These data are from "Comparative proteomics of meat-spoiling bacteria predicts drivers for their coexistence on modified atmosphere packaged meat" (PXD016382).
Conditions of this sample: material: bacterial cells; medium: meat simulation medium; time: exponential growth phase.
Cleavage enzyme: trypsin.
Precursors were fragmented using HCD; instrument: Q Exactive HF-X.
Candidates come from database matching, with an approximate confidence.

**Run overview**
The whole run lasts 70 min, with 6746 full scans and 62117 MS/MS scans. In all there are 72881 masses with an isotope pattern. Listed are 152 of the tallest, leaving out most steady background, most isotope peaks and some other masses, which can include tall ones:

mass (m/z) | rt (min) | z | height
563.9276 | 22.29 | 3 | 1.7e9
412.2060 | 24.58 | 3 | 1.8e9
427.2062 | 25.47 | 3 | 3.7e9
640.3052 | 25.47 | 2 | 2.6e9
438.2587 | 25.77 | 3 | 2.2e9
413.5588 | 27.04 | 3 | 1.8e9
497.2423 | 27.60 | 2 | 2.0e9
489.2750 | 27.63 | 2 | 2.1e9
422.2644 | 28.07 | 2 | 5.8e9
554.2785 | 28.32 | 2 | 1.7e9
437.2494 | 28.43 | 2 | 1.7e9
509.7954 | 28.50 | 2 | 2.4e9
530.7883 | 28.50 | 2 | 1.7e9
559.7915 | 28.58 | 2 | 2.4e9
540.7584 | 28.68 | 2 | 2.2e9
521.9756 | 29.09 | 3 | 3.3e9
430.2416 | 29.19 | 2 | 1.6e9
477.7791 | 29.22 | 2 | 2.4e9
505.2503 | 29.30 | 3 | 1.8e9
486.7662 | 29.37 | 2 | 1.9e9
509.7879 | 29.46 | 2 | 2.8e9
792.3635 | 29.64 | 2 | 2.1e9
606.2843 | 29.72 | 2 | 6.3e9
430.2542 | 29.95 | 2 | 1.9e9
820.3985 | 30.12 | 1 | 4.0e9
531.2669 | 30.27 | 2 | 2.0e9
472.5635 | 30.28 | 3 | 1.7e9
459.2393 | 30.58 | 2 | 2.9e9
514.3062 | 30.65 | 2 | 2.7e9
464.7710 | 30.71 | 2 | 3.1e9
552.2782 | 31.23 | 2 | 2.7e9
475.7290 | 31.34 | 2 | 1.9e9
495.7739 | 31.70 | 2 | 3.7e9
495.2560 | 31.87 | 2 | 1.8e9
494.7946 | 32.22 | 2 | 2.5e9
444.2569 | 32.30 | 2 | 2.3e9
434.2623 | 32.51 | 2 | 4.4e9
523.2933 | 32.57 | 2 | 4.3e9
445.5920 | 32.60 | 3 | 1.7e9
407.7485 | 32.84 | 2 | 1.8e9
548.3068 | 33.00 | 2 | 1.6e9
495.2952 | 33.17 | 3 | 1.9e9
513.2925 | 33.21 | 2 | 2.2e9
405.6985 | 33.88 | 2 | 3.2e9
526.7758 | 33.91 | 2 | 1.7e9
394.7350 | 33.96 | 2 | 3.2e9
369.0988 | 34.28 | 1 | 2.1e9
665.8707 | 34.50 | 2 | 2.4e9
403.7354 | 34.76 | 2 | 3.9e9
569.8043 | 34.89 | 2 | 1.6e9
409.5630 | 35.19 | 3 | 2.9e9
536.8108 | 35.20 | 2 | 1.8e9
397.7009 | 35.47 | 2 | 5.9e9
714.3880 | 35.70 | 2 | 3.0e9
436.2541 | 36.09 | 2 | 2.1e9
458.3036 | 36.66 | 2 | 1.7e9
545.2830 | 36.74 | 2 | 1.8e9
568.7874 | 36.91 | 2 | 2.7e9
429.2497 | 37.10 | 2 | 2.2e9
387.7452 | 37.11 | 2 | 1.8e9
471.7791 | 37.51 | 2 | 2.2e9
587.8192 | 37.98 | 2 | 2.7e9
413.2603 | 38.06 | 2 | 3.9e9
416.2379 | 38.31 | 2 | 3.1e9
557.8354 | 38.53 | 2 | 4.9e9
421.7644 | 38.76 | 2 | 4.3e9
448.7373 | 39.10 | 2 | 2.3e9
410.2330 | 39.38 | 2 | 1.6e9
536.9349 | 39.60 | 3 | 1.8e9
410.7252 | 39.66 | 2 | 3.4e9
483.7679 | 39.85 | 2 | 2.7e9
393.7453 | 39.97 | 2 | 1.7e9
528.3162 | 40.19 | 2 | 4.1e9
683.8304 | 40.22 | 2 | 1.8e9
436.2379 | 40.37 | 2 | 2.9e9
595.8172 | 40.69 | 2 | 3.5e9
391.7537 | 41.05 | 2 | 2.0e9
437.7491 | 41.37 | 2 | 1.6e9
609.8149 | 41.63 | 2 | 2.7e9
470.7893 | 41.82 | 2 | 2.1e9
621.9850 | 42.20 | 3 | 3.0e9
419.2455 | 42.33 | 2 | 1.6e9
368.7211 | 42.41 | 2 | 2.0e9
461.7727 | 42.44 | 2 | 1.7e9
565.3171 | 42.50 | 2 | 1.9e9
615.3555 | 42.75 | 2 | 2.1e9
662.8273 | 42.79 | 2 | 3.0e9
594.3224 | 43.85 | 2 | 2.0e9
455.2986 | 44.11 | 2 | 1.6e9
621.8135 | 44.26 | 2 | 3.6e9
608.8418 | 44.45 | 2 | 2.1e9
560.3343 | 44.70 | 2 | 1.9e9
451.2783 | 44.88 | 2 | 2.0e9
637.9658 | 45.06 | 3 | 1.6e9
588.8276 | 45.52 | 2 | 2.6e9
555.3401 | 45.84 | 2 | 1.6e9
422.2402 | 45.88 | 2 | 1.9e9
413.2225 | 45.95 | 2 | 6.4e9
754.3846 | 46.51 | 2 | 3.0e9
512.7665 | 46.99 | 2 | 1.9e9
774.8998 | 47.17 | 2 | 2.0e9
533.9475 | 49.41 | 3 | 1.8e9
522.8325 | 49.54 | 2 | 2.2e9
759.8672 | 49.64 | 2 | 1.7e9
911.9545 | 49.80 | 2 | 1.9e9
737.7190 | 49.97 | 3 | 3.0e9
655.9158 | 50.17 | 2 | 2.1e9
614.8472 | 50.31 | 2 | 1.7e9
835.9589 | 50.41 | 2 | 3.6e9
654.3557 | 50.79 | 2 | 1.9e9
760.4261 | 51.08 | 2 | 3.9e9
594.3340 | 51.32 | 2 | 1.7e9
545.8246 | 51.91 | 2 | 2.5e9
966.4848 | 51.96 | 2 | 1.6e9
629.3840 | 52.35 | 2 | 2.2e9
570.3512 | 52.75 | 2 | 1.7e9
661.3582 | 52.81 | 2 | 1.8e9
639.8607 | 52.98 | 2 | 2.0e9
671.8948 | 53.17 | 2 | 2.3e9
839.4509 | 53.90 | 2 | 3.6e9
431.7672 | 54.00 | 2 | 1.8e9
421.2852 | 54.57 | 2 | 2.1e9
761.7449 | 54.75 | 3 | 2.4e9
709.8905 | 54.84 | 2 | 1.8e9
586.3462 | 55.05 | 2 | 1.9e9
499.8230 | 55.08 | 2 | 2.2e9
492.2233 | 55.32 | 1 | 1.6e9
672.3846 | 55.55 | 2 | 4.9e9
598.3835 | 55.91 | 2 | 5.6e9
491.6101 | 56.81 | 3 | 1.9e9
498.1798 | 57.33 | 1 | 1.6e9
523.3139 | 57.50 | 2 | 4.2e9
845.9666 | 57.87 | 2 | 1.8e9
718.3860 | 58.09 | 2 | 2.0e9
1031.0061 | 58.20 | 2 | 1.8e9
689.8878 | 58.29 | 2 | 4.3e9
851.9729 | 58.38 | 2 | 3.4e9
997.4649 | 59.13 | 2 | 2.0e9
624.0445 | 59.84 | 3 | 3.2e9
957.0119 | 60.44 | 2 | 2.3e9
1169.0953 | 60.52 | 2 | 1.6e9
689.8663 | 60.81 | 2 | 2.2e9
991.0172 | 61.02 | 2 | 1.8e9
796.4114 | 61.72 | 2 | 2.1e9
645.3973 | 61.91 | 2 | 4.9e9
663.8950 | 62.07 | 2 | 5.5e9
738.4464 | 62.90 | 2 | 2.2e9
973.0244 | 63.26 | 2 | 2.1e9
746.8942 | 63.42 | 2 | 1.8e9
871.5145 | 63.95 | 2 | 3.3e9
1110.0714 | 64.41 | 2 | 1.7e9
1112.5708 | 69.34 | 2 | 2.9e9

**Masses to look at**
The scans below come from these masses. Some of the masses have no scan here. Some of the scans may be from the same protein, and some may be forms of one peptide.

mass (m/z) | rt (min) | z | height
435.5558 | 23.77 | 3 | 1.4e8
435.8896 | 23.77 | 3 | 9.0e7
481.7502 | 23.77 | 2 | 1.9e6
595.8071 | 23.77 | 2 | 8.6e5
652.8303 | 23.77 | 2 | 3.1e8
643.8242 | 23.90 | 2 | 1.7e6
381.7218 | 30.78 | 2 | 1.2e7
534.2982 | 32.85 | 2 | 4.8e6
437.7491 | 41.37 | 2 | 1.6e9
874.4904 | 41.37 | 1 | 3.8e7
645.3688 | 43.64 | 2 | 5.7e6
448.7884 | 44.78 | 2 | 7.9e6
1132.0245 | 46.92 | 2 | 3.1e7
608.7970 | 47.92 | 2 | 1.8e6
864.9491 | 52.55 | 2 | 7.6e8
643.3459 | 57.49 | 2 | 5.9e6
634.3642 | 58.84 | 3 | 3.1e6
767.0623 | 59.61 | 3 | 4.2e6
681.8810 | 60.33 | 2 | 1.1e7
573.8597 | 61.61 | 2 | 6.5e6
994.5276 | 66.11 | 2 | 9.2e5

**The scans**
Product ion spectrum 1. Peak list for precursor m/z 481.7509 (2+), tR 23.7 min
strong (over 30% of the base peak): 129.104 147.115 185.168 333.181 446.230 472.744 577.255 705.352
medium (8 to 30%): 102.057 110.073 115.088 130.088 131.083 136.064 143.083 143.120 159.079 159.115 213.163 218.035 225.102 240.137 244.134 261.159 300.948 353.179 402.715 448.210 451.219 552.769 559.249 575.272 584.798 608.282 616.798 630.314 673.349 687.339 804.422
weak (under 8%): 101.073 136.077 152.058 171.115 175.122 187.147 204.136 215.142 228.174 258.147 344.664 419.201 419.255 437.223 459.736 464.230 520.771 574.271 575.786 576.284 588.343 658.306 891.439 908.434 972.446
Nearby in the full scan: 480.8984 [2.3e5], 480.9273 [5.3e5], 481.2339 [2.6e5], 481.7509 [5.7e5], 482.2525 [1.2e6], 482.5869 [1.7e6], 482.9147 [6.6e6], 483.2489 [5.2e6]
Proposed peptides:
  ASVKEDGEK: 0.99
From: Large ribosomal subunit protein bL17 (rplQ, A0A2R7ZTY5)
Peak identities:
* 102.06 = imm E
* 129.10 = y1-H2O+
* 130.09 = y1-NH3+
* 131.08 = a2+
* 147.12 = y1+
* 159.08 = b2+
* 228.17 = internal VK
* 240.14 = b3-H2O+
* 258.15 = b3+
* 333.18 = y3+
* 344.66 = y6-NH3++
* 353.18 = y6++
* 402.72 = y7++
* 437.22 = y8-H2O++
* 446.23 = y8++
* 448.21 = y4+
* 472.74 = precursor-H2O++
* 559.25 = y5-H2O+
* 577.26 = y5+
* 630.31 = b6+
* 687.34 = b7+
* 705.35 = y6+
* 804.42 = y7+

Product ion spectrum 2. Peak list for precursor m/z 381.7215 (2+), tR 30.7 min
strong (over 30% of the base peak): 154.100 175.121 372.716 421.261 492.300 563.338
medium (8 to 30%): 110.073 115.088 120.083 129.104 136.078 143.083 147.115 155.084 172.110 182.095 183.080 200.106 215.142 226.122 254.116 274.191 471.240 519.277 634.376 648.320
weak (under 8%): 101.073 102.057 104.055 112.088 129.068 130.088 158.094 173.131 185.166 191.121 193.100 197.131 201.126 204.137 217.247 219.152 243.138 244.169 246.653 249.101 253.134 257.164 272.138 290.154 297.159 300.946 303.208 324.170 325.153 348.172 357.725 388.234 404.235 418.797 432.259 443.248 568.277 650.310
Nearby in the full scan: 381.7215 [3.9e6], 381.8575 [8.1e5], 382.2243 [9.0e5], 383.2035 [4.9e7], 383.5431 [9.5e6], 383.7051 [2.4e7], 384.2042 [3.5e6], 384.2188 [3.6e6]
Proposed peptides:
  QAAAFVR: 0.99
From: Large ribosomal subunit protein bL17 (rplQ, A0A2R7ZTY5)
Peak identities:
* 101.07 = a1+
* 112.09 = imm R-NH3
* 115.09 = internal AA-CO
* 120.08 = imm F
* 143.08 = internal AA
* 158.09 = y1-NH3+
* 172.11 = a2+
* 175.12 = y1+
* 182.10 = b2-H2O+
* 183.08 = b2-NH3+
* 200.11 = b2+
* 246.65 = y4++
* 253.13 = b3-H2O+
* 254.12 = b3-NH3+
* 257.16 = y2-NH3+
* 274.19 = y2+
* 290.15 = internal AAF
* 324.17 = b4-H2O+
* 325.15 = b4-NH3+
* 372.72 = precursor-H2O++
* 404.24 = y3-NH3+
* 421.26 = y3+
* 471.24 = b5-H2O+
* 492.30 = y4+
* 563.34 = y5+
* 634.38 = y6+

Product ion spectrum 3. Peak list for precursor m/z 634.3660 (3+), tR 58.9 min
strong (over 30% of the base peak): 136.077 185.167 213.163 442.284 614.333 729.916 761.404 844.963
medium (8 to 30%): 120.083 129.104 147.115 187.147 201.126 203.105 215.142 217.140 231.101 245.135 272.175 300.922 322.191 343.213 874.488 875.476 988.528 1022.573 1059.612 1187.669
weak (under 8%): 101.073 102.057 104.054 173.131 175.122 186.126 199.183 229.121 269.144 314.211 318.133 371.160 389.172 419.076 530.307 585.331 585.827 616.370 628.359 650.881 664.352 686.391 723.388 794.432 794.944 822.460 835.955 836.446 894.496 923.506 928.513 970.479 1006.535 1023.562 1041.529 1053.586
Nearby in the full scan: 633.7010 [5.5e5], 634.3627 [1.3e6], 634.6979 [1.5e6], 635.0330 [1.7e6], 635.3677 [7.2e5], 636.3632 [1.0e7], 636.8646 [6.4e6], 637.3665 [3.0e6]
Proposed peptides:
  IVTESALQK[Carbamidomethyl]LFGDVAPR: 0.90
From: Large ribosomal subunit protein bL17 (rplQ, A0A2R7ZTY5)
Peak identities:
* 101.07 = imm Q
* 102.06 = imm E
* 120.08 = imm F
* 173.13 = internal VT-CO
* 175.12 = y1+
* 185.17 = a2+
* 201.13 = internal VT
* 203.11 = internal TE-CO
* 213.16 = b2+
* 231.10 = internal TE
* 272.18 = y2+
* 314.21 = b3+
* 318.13 = internal TES
* 343.21 = y3+
* 389.17 = internal TESA
* 442.28 = y4+
* 530.31 = y9++
* 585.33 = y10-H2O++
* 585.83 = y10-NH3++
* 614.33 = y6+
* 628.36 = precursor-H2O+++
* 650.88 = y11++
* 729.92 = y13++
* 761.40 = y7+
* 794.43 = y14++
* 835.96 = y15-H2O++
* 836.45 = y15-NH3++
* 844.96 = y15++
* 874.49 = y8+
* 894.50 = y16++
* 1059.61 = y9+
* 1187.67 = y10+

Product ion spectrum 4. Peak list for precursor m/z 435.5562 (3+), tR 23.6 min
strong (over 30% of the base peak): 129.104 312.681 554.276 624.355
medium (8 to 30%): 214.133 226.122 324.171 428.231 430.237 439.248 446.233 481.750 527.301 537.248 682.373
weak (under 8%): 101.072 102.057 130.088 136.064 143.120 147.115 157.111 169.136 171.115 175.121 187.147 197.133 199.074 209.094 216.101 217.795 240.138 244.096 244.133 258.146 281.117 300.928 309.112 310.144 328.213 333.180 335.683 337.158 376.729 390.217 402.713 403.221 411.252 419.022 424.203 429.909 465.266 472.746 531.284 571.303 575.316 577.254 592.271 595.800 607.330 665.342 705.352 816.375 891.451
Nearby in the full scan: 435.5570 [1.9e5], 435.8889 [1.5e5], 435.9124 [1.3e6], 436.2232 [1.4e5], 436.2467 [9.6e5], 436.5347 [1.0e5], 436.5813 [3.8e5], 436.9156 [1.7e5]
Against scan 1, the neutral mass is about 342.16 Da heavier. The two peak together, so the shorter may have broken off the longer in the ion source. Recurring here: scan 1's y1+, y3+, y5+, y6+, y7++ and y8++.
Proposed peptides:
  NEVASVKEDGEK: 0.90
From: Large ribosomal subunit protein bL17 (rplQ, A0A2R7ZTY5)
Peak identities:
* 102.06 = imm E
* 129.10 = y1-H2O+
* 130.09 = y1-NH3+
* 147.12 = y1+
* 216.10 = a2+
* 244.10 = b2+
* 258.15 = y2-H2O+
* 333.18 = y3+
* 402.71 = y7++
* 446.23 = y8++
* 472.75 = y9-H2O++
* 481.75 = y9++
* 531.28 = y10++
* 577.25 = y5+
* 595.80 = y11++
* 705.35 = y6+
* 891.45 = y8+

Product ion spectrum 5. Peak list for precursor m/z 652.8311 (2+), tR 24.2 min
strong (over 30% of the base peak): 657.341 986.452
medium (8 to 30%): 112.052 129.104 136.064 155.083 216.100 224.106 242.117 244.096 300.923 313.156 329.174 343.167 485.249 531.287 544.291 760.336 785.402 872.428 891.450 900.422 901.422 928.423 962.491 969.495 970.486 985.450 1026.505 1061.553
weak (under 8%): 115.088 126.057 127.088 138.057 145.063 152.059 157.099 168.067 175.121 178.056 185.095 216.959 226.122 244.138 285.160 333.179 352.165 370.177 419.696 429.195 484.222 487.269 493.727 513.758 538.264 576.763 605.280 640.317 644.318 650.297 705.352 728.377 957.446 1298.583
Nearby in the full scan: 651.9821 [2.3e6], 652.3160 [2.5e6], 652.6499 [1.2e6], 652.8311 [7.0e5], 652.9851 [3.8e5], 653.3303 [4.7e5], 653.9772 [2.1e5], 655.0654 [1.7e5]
The same neutral mass as scan 4, at another charge. Recurring here: that scan's b2+, y3+, y6+, y8+ and y10++.
Proposed peptides:
  NEVASVKEDGEK: 0.90
From: Large ribosomal subunit protein bL17 (rplQ, A0A2R7ZTY5)
Peak identities:
* 129.10 = y1-H2O+
* 216.10 = a2+
* 244.10 = b2+
* 333.18 = y3+
* 343.17 = b3+
* 531.29 = y10++
* 644.32 = precursor-NH3++
* 705.35 = y6+
* 891.45 = y8+
* 962.49 = y9+
* 1061.55 = y10+

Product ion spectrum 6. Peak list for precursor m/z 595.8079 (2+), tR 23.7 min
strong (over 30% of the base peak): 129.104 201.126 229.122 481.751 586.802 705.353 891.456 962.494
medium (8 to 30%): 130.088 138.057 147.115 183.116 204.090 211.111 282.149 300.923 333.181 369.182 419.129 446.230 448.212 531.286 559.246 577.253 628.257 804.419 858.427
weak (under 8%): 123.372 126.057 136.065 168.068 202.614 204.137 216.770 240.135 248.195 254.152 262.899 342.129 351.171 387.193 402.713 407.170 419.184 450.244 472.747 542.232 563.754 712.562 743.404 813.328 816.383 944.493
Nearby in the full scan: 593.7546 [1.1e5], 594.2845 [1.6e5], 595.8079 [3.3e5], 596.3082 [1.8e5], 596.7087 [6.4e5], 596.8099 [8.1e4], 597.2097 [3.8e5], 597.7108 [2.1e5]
Against scan 4, this peptide measures about 114.05 Da lighter. The two peak together, so the shorter may have broken off the longer in the ion source. The peaks in common include that scan's y3+, y5+, y6+, y7++, y8+, y8++, y9++ and y10++.
Proposed peptides:
  EVASVKEDGEK: 0.99
From: Large ribosomal subunit protein bL17 (rplQ, A0A2R7ZTY5)
Peak identities:
* 129.10 = y1-H2O+
* 130.09 = y1-NH3+
* 147.12 = y1+
* 201.13 = a2+
* 211.11 = b2-H2O+
* 229.12 = b2+
* 282.15 = b3-H2O+
* 333.18 = y3+
* 369.18 = b4-H2O+
* 387.19 = b4+
* 402.71 = y7++
* 446.23 = y8++
* 448.21 = y4+
* 472.75 = y9-H2O++
* 481.75 = y9++
* 531.29 = y10++
* 559.25 = y5-H2O+
* 577.25 = y5+
* 586.80 = precursor-H2O++
* 705.35 = y6+
* 743.40 = b7+
* 804.42 = y7+
* 858.43 = b8+
* 891.46 = y8+
* 962.49 = y9+

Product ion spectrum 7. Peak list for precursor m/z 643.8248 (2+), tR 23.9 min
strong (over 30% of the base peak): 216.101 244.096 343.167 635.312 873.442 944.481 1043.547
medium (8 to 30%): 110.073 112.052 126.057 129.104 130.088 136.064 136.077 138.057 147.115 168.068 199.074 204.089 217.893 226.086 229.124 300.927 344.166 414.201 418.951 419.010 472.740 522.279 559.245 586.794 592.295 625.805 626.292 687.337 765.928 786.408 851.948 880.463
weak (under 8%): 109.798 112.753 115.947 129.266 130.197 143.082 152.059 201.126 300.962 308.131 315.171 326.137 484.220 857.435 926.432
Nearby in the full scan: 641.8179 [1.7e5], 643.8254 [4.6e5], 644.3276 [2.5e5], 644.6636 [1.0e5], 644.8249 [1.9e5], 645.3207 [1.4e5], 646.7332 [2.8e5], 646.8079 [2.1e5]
Compared with scan 4, the neutral mass is about 18.01 Da lighter. The peaks in common include that scan's b2+ and y1+. Shifted by that mass, divided by the ion's charge: that scan's y3+ to 315.17, y5+ to 559.25, y6+ to 687.34, y8+ to 873.44, y9++ to 472.74.
Proposed peptides:
  NEVASVKEDGE[Dehydrated]K: 0.60
  NEVASVKED[Dehydrated]GEK: 0.25
  NEVASVKE[Dehydrated]DGEK: 0.05
Same sequence; the site is what is uncertain.
From: Large ribosomal subunit protein bL17 (rplQ, A0A2R7ZTY5)
Peak identities (first sequence):
* 129.10 = y1-H2O+
* 130.09 = y1-NH3+
* 147.12 = y1+
* 216.10 = a2+
* 226.09 = b2-H2O+
* 244.10 = b2+
* 315.17 = y3+
* 326.14 = b3-NH3+
* 343.17 = b3+
* 344.17 = y6++
* 414.20 = b4+
* 472.74 = y9++
* 522.28 = y10++
* 559.25 = y5+
* 586.79 = y11++
* 635.31 = precursor-NH3++
* 687.34 = y6+
* 786.41 = y7+
* 857.44 = b8+
* 873.44 = y8+
* 944.48 = y9+
* 1043.55 = y10+

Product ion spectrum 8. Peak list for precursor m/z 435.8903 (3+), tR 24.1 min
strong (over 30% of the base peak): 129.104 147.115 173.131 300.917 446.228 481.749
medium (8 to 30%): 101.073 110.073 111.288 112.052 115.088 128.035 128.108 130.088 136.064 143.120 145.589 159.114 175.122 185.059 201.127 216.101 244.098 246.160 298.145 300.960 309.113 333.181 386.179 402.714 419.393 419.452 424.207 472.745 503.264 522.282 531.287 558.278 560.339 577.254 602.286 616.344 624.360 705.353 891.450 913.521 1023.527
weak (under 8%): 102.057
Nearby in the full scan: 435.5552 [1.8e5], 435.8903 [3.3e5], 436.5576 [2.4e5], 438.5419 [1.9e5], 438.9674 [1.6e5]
Proposed peptides:
  NEVASVKEDGEK selected as M+1: 0.99
From: Large ribosomal subunit protein bL17 (rplQ, A0A2R7ZTY5)
Peak identities:
* 102.06 = imm E
* 129.10 = y1-H2O+
* 130.09 = y1-NH3+
* 147.12 = y1+
* 216.10 = a2+
* 244.10 = b2+
* 333.18 = y3+
* 402.71 = y7++
* 446.23 = y8++
* 472.75 = y9-H2O++
* 481.75 = y9++
* 522.28 = y10-H2O++
* 531.29 = y10++
* 577.25 = y5+
* 705.35 = y6+
* 891.45 = y8+

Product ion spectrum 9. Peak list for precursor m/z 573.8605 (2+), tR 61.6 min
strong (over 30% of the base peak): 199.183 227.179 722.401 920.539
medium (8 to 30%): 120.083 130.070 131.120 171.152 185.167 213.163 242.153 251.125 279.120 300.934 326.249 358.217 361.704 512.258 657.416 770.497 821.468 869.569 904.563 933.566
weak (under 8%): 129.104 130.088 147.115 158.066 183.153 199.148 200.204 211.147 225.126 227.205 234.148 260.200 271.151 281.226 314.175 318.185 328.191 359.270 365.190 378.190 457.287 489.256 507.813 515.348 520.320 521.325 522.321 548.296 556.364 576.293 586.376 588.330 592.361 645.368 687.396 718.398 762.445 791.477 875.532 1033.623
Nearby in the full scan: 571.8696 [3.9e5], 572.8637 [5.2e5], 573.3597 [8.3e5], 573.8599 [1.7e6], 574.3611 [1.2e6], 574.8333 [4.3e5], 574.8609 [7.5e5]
Proposed peptides:
  LIVVPIFMSK: 0.99
From: Bacterial membrane protein YfhO (CKN69_00060, A0A7Z8D0X4)
Peak identities:
* 120.08 = imm F
* 129.10 = y1-H2O+
* 130.09 = y1-NH3+
* 147.12 = y1+
* 171.15 = internal VV-CO
* 183.15 = internal PI-CO
* 185.17 = internal IV-CO
* 199.15 = internal VV
* 199.18 = a2+
* 211.15 = internal PI
* 213.16 = internal IV
* 227.18 = b2+
* 234.15 = y2+
* 251.13 = internal FM-CO
* 279.12 = internal FM
* 326.25 = b3+
* 358.22 = internal PIF
* 361.70 = y6++
* 365.19 = y3+
* 457.29 = internal VPIF
* 489.26 = internal PIFM
* 512.26 = y4+
* 576.29 = internal PIFMS
* 722.40 = y6+
* 821.47 = y7+
* 920.54 = y8+
* 1033.62 = y9+

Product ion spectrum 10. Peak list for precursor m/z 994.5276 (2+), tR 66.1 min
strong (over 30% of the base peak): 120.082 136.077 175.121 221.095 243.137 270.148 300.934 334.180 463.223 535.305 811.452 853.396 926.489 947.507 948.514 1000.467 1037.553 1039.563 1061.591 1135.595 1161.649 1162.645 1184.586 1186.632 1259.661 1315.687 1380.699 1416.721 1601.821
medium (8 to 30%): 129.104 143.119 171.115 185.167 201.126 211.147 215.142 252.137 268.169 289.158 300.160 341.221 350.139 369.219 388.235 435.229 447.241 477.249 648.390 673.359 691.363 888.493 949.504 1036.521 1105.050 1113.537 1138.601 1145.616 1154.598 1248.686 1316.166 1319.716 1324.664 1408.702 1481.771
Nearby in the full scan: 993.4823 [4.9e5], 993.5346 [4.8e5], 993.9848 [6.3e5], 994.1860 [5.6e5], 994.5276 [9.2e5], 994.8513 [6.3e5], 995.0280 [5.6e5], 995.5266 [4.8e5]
Proposed peptides:
  ISSVGQTEFLDYLFNVR: 0.99
From: Bacterial membrane protein YfhO (CKN69_00060, A0A7Z8D0X4)
Peak identities:
* 120.08 = imm F
* 136.08 = imm Y
* 175.12 = y1+
* 201.13 = b2+
* 270.15 = b3-H2O+
* 369.22 = b4-H2O+
* 388.24 = y3+
* 535.31 = y4+
* 648.39 = y5+
* 673.36 = b7+
* 811.45 = y6+
* 926.49 = y7+
* 1039.56 = y8+
* 1186.63 = y9+
* 1315.69 = y10+
* 1416.72 = y11+
* 1601.82 = y13+

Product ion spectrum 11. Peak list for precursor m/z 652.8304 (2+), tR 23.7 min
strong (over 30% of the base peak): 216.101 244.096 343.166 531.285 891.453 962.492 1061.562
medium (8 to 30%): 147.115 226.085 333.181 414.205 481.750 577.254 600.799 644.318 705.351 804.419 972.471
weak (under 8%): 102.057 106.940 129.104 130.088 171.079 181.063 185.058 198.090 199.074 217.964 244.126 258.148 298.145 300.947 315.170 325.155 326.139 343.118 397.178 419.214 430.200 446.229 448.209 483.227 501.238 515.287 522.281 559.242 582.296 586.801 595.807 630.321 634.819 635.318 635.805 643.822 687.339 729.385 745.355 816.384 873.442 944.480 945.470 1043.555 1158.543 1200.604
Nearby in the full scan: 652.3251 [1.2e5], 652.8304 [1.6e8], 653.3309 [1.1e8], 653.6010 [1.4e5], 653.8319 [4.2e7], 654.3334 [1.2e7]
The same neutral mass as scan 4, in a different charge state and at about the same time. The peaks in common include that scan's y3+, y5+, y6+, y8+, y8++, y9++, y10++ and y11++.
Proposed peptides:
  NEVASVKEDGEK: 0.99
From: Large ribosomal subunit protein bL17 (rplQ, A0A2R7ZTY5)
Peak identities:
* 102.06 = imm E
* 129.10 = y1-H2O+
* 130.09 = y1-NH3+
* 147.12 = y1+
* 216.10 = a2+
* 226.09 = b2-H2O+
* 244.10 = b2+
* 258.15 = y2-H2O+
* 315.17 = a3+
* 325.16 = b3-H2O+
* 326.14 = b3-NH3+
* 333.18 = y3+
* 343.17 = b3+
* 397.18 = b4-NH3+
* 414.21 = b4+
* 430.20 = y4-H2O+
* 446.23 = y8++
* 448.21 = y4+
* 481.75 = y9++
* 483.23 = b5-H2O+
* 501.24 = b5+
* 522.28 = y10-H2O++
* 531.29 = y10++
* 559.24 = y5-H2O+
* 577.25 = y5+
* 582.30 = b6-H2O+
* 586.80 = y11-H2O++
* 595.81 = y11++
* 643.82 = precursor-H2O++
* 644.32 = precursor-NH3++
* 687.34 = y6-H2O+
* 705.35 = y6+
* 804.42 = y7+
* 873.44 = y8-H2O+
* 891.45 = y8+
* 944.48 = y9-H2O+
* 945.47 = y9-NH3+
* 962.49 = y9+
* 972.47 = b9+
* 1043.56 = y10-H2O+
* 1061.56 = y10+
* 1158.54 = b11+

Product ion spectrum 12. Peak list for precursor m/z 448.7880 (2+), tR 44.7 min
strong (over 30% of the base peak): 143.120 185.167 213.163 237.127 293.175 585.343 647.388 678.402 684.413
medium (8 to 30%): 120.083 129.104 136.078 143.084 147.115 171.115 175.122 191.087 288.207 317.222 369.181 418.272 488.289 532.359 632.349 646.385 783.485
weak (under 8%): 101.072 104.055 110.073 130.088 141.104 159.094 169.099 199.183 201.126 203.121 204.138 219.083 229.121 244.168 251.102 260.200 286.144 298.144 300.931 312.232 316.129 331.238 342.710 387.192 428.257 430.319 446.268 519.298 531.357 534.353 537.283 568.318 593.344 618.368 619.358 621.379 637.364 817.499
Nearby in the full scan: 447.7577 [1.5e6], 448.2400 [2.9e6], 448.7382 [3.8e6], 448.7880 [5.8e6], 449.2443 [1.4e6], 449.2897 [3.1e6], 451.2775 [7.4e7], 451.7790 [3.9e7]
Proposed peptides:
  IVVPAELR: 0.99
From: Bacterial membrane protein YfhO (CKN69_00060, A0A7Z8D0X4)
Peak identities:
* 141.10 = internal PA-CO
* 169.10 = internal PA
* 175.12 = y1+
* 185.17 = a2+
* 213.16 = b2+
* 288.21 = y2+
* 293.18 = y5++
* 298.14 = internal PAE
* 312.23 = b3+
* 342.71 = y6++
* 488.29 = y4+
* 568.32 = y5-NH3+
* 585.34 = y5+
* 684.41 = y6+
* 783.49 = y7+

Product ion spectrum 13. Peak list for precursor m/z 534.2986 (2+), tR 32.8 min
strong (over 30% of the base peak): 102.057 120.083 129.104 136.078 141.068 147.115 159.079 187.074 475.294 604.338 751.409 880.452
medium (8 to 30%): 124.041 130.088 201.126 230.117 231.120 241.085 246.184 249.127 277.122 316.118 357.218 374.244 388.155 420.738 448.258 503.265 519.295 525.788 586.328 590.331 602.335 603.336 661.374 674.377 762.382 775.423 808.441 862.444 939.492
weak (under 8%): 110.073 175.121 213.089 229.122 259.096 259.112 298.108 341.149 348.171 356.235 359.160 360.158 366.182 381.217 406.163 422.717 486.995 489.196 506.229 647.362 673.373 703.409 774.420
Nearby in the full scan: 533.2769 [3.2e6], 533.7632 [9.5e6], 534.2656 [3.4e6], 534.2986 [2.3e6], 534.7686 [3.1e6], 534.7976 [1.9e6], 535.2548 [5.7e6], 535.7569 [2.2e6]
Proposed peptides: no reliable match

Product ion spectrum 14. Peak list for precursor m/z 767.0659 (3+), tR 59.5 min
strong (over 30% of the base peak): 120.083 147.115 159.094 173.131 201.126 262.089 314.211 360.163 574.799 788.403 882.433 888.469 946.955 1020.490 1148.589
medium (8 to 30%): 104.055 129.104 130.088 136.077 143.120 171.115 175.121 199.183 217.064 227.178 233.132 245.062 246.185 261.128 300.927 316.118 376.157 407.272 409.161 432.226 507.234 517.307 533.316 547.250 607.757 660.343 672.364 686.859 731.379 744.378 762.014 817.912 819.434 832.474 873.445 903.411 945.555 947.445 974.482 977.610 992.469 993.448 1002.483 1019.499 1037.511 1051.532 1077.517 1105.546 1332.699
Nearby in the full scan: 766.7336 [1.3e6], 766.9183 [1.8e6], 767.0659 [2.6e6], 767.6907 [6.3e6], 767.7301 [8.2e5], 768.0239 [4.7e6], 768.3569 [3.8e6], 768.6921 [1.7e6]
Proposed peptides:
  TDDKVLFMSIPYDQNWVVK selected as M+1: 0.99
From: Bacterial membrane protein YfhO (CKN69_00060, A0A7Z8D0X4)
Peak identities:
* 104.06 = imm M
* 120.08 = imm F
* 129.10 = y1-H2O+
* 130.09 = y1-NH3+
* 136.08 = imm Y
* 147.12 = y1+
* 159.09 = imm W
* 173.13 = y3++
* 246.19 = y2+
* 376.16 = internal PYD
* 574.80 = y9++
* 672.36 = b6+
* 731.38 = y12-H2O++
* 819.43 = b7+
* 888.47 = y7+
* 1019.50 = b9-H2O+
* 1020.49 = b9-NH3+
* 1037.51 = b9+
* 1051.53 = y8+
* 1148.59 = y9+

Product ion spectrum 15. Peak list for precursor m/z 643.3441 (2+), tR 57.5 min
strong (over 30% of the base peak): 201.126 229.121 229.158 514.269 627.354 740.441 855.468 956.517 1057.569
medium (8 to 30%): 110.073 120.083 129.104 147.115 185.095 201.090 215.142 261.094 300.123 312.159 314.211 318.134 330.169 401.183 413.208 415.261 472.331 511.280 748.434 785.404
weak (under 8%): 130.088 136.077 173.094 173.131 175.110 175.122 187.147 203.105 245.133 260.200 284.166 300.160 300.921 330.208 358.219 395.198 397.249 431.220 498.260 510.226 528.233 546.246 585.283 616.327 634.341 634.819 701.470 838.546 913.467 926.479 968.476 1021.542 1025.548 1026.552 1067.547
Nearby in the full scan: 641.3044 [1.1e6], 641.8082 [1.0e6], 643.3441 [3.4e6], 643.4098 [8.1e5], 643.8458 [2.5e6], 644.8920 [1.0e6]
Proposed peptides:
  DLTTDLIIN[Ammonia-loss]ER: 0.75
From: Large ribosomal subunit protein bL17 (rplQ, A0A2R7ZTY5), if the peptide is right
Peak identities:
* 175.11 = internal TT-CO
* 175.12 = y1+
* 185.10 = internal TT-H2O
* 187.15 = internal LT-CO
* 201.13 = a2+
* 203.11 = internal TT
* 215.14 = internal LT
* 229.12 = b2+
* 300.12 = internal TTD-H2O
* 312.16 = b3-H2O+
* 318.13 = internal TTD
* 330.17 = b3+
* 401.18 = y3+
* 413.21 = b4-H2O+
* 431.22 = b4+
* 514.27 = y4+
* 528.23 = b5-H2O+
* 546.25 = b5+
* 627.35 = y5+
* 634.34 = precursor-H2O++
* 740.44 = y6+
* 855.47 = y7+
* 956.52 = y8+
* 1057.57 = y9+

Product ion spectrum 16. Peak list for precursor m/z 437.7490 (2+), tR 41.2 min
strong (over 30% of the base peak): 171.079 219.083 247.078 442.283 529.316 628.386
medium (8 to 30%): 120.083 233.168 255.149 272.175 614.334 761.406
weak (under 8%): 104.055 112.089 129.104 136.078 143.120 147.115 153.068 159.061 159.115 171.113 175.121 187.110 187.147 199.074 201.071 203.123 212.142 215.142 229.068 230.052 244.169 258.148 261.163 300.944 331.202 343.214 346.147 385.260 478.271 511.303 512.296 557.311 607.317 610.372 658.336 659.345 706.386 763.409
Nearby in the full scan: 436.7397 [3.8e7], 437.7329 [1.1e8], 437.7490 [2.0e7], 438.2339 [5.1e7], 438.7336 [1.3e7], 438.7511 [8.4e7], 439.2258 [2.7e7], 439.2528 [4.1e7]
Compared with scan 3, this peptide measures about 1026.59 Da lighter. The peaks in common include scan 3's y1+, y2+, y3+, y4+, y6+ and y7+.
Proposed peptides:
  LFGDVAPR: 0.99
From: Large ribosomal subunit protein bL17 (rplQ, A0A2R7ZTY5)
Peak identities:
* 112.09 = imm R-NH3
* 120.08 = imm F
* 175.12 = y1+
* 233.17 = a2+
* 255.15 = y2-NH3+
* 261.16 = b2+
* 272.18 = y2+
* 343.21 = y3+
* 442.28 = y4+
* 557.31 = y5+
* 614.33 = y6+
* 761.41 = y7+

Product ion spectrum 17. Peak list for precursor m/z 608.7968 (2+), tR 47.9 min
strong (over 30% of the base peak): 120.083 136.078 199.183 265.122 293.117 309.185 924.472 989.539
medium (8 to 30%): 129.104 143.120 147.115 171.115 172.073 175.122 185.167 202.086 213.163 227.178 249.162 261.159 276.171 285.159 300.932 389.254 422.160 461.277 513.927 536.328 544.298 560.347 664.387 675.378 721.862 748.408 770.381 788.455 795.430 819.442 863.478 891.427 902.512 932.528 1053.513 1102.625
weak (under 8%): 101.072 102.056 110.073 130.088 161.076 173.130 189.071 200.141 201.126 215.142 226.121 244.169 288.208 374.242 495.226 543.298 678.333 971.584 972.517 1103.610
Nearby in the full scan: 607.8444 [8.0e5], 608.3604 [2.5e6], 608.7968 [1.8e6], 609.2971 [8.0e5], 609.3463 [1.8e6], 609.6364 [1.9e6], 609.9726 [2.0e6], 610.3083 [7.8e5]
Proposed peptides:
  YEEMQFLTR: 0.99
From: YibE/F-like family protein (CKN69_01715, A0A7Z8G587)
Peak identities:
* 101.07 = imm Q
* 102.06 = imm E
* 120.08 = imm F
* 136.08 = imm Y
* 175.12 = y1+
* 265.12 = a2+
* 276.17 = y2+
* 293.12 = b2+
* 389.25 = y3+
* 422.16 = b3+
* 536.33 = y4+
* 664.39 = y5+
* 795.43 = y6+
* 924.47 = y7+
* 1053.51 = y8+
Looks chimeric with: ILSNLDVSLNK [z=2] - y1+ 147.12, b2+ 227.18, y2+ 261.16, y3+ 374.24, y4+ 461.28, y5+ 560.35, y6+ 675.38, y8+ 902.51, y9+ 989.54, y10+ 1102.63

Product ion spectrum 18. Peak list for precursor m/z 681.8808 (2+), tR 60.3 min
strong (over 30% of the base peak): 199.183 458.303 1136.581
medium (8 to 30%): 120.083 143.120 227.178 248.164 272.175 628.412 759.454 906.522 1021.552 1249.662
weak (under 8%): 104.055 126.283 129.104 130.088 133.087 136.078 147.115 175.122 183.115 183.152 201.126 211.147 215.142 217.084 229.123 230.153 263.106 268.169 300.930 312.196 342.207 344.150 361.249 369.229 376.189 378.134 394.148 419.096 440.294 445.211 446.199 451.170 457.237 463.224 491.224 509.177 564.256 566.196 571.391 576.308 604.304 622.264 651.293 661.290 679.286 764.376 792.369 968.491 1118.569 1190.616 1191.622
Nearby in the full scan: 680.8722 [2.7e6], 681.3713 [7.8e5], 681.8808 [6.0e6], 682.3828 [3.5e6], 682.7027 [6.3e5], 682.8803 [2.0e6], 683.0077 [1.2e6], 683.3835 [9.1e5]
Proposed peptides:
  ILDDFMGIPLTK: 0.99
From: Bacterial membrane protein YfhO (CKN69_00060, A0A7Z8D0X4)
Peak identities:
* 104.06 = imm M
* 120.08 = imm F
* 129.10 = y1-H2O+
* 130.09 = y1-NH3+
* 147.12 = y1+
* 183.15 = internal IP-CO
* 199.18 = a2+
* 201.13 = internal LD-CO
* 211.15 = internal IP
* 215.14 = internal LT
* 227.18 = b2+
* 229.12 = internal LD
* 230.15 = y2-H2O+
* 248.16 = y2+
* 263.11 = internal DF
* 268.17 = internal GIP
* 312.20 = internal PLT
* 342.21 = b3+
* 344.15 = internal LDD
* 361.25 = y3+
* 378.13 = internal DDF
* 394.15 = internal DFM
* 440.29 = y4-H2O+
* 451.17 = internal DFMG
* 457.24 = b4+
* 458.30 = y4+
* 509.18 = internal DDFM
* 571.39 = y5+
* 576.31 = a5+
* 604.30 = b5+
* 628.41 = y6+
* 759.45 = y7+
* 764.38 = a7+
* 792.37 = b7+
* 906.52 = y8+
* 1021.55 = y9+
* 1118.57 = y10-H2O+
* 1136.58 = y10+
* 1249.66 = y11+

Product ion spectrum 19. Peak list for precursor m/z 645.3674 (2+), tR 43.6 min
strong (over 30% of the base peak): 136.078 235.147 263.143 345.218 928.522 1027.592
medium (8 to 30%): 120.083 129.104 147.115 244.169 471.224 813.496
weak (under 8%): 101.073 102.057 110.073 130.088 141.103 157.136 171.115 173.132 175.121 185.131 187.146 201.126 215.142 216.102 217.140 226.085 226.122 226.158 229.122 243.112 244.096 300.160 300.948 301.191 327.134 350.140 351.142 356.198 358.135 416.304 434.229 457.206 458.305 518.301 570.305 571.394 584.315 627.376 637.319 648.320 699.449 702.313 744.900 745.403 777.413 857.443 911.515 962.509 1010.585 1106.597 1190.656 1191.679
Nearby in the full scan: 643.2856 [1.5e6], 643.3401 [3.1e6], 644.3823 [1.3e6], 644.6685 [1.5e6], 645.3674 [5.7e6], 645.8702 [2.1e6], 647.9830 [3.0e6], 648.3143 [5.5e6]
Proposed peptides:
  VYVDNQLITPK: 0.99
From: Bacterial membrane protein YfhO (CKN69_00060, A0A7Z8D0X4)
Peak identities:
* 101.07 = imm Q
* 129.10 = y1-H2O+
* 130.09 = y1-NH3+
* 136.08 = imm Y
* 147.12 = y1+
* 187.15 = internal IT-CO
* 215.14 = internal IT
* 226.16 = y2-H2O+
* 235.15 = a2+
* 243.11 = internal NQ
* 244.17 = y2+
* 263.14 = b2+
* 345.22 = y3+
* 356.20 = internal NQL
* 458.31 = y4+
* 471.22 = internal DNQL
* 571.39 = y5+
* 699.45 = y6+
* 702.31 = b6-NH3+
* 813.50 = y7+
* 928.52 = y8+
* 1027.59 = y9+
* 1190.66 = y10+

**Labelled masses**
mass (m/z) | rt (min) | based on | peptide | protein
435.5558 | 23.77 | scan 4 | NEVASVKEDGEK | rplQ
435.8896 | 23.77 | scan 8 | NEVASVKEDGEK selected as M+1 | rplQ
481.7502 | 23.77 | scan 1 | ASVKEDGEK | rplQ
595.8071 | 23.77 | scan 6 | EVASVKEDGEK | rplQ
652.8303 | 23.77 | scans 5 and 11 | NEVASVKEDGEK | rplQ
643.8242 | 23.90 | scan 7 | NEVASVKEDGE[Dehydrated]K (site uncertain) | rplQ
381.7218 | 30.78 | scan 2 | QAAAFVR | rplQ
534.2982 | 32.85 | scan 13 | unassigned | -
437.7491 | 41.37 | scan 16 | LFGDVAPR | rplQ
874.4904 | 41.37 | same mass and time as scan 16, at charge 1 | LFGDVAPR | rplQ
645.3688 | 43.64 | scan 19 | VYVDNQLITPK | Bacterial membrane protein YfhO (A0A7Z8D0X4)
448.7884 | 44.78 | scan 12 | IVVPAELR | Bacterial membrane protein YfhO (A0A7Z8D0X4)
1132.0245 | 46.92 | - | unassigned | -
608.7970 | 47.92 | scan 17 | YEEMQFLTR | YibE/F-like family protein (A0A7Z8G587)
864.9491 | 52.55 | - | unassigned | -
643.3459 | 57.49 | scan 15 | DLTTDLIIN[Ammonia-loss]ER (uncertain) | rplQ, if the peptide is right
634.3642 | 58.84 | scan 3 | IVTESALQK[Carbamidomethyl]LFGDVAPR | rplQ
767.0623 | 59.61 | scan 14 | TDDKVLFMSIPYDQNWVVK selected as M+1 | Bacterial membrane protein YfhO (A0A7Z8D0X4)
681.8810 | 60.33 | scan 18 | ILDDFMGIPLTK | Bacterial membrane protein YfhO (A0A7Z8D0X4)
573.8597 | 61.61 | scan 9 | LIVVPIFMSK | Bacterial membrane protein YfhO (A0A7Z8D0X4)
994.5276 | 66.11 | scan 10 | ISSVGQTEFLDYLFNVR | Bacterial membrane protein YfhO (A0A7Z8D0X4)

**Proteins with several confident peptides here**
- Scans 1, 2, 3, 4, 5, 6, 7, 8, 11 and 16: 6 peptides of Large ribosomal subunit protein bL17 (rplQ, A0A2R7ZTY5). These scans cover residues 61-96 of its 126 residues. Scan 15 may belong here too.
- Scans 9, 10, 12, 14, 18 and 19: 6 peptides of Bacterial membrane protein YfhO (CKN69_00060, A0A7Z8D0X4). These scans cover residues 22-31, 552-568, 628-635, 666-676, 751-769 and 780-791 of its 833 residues.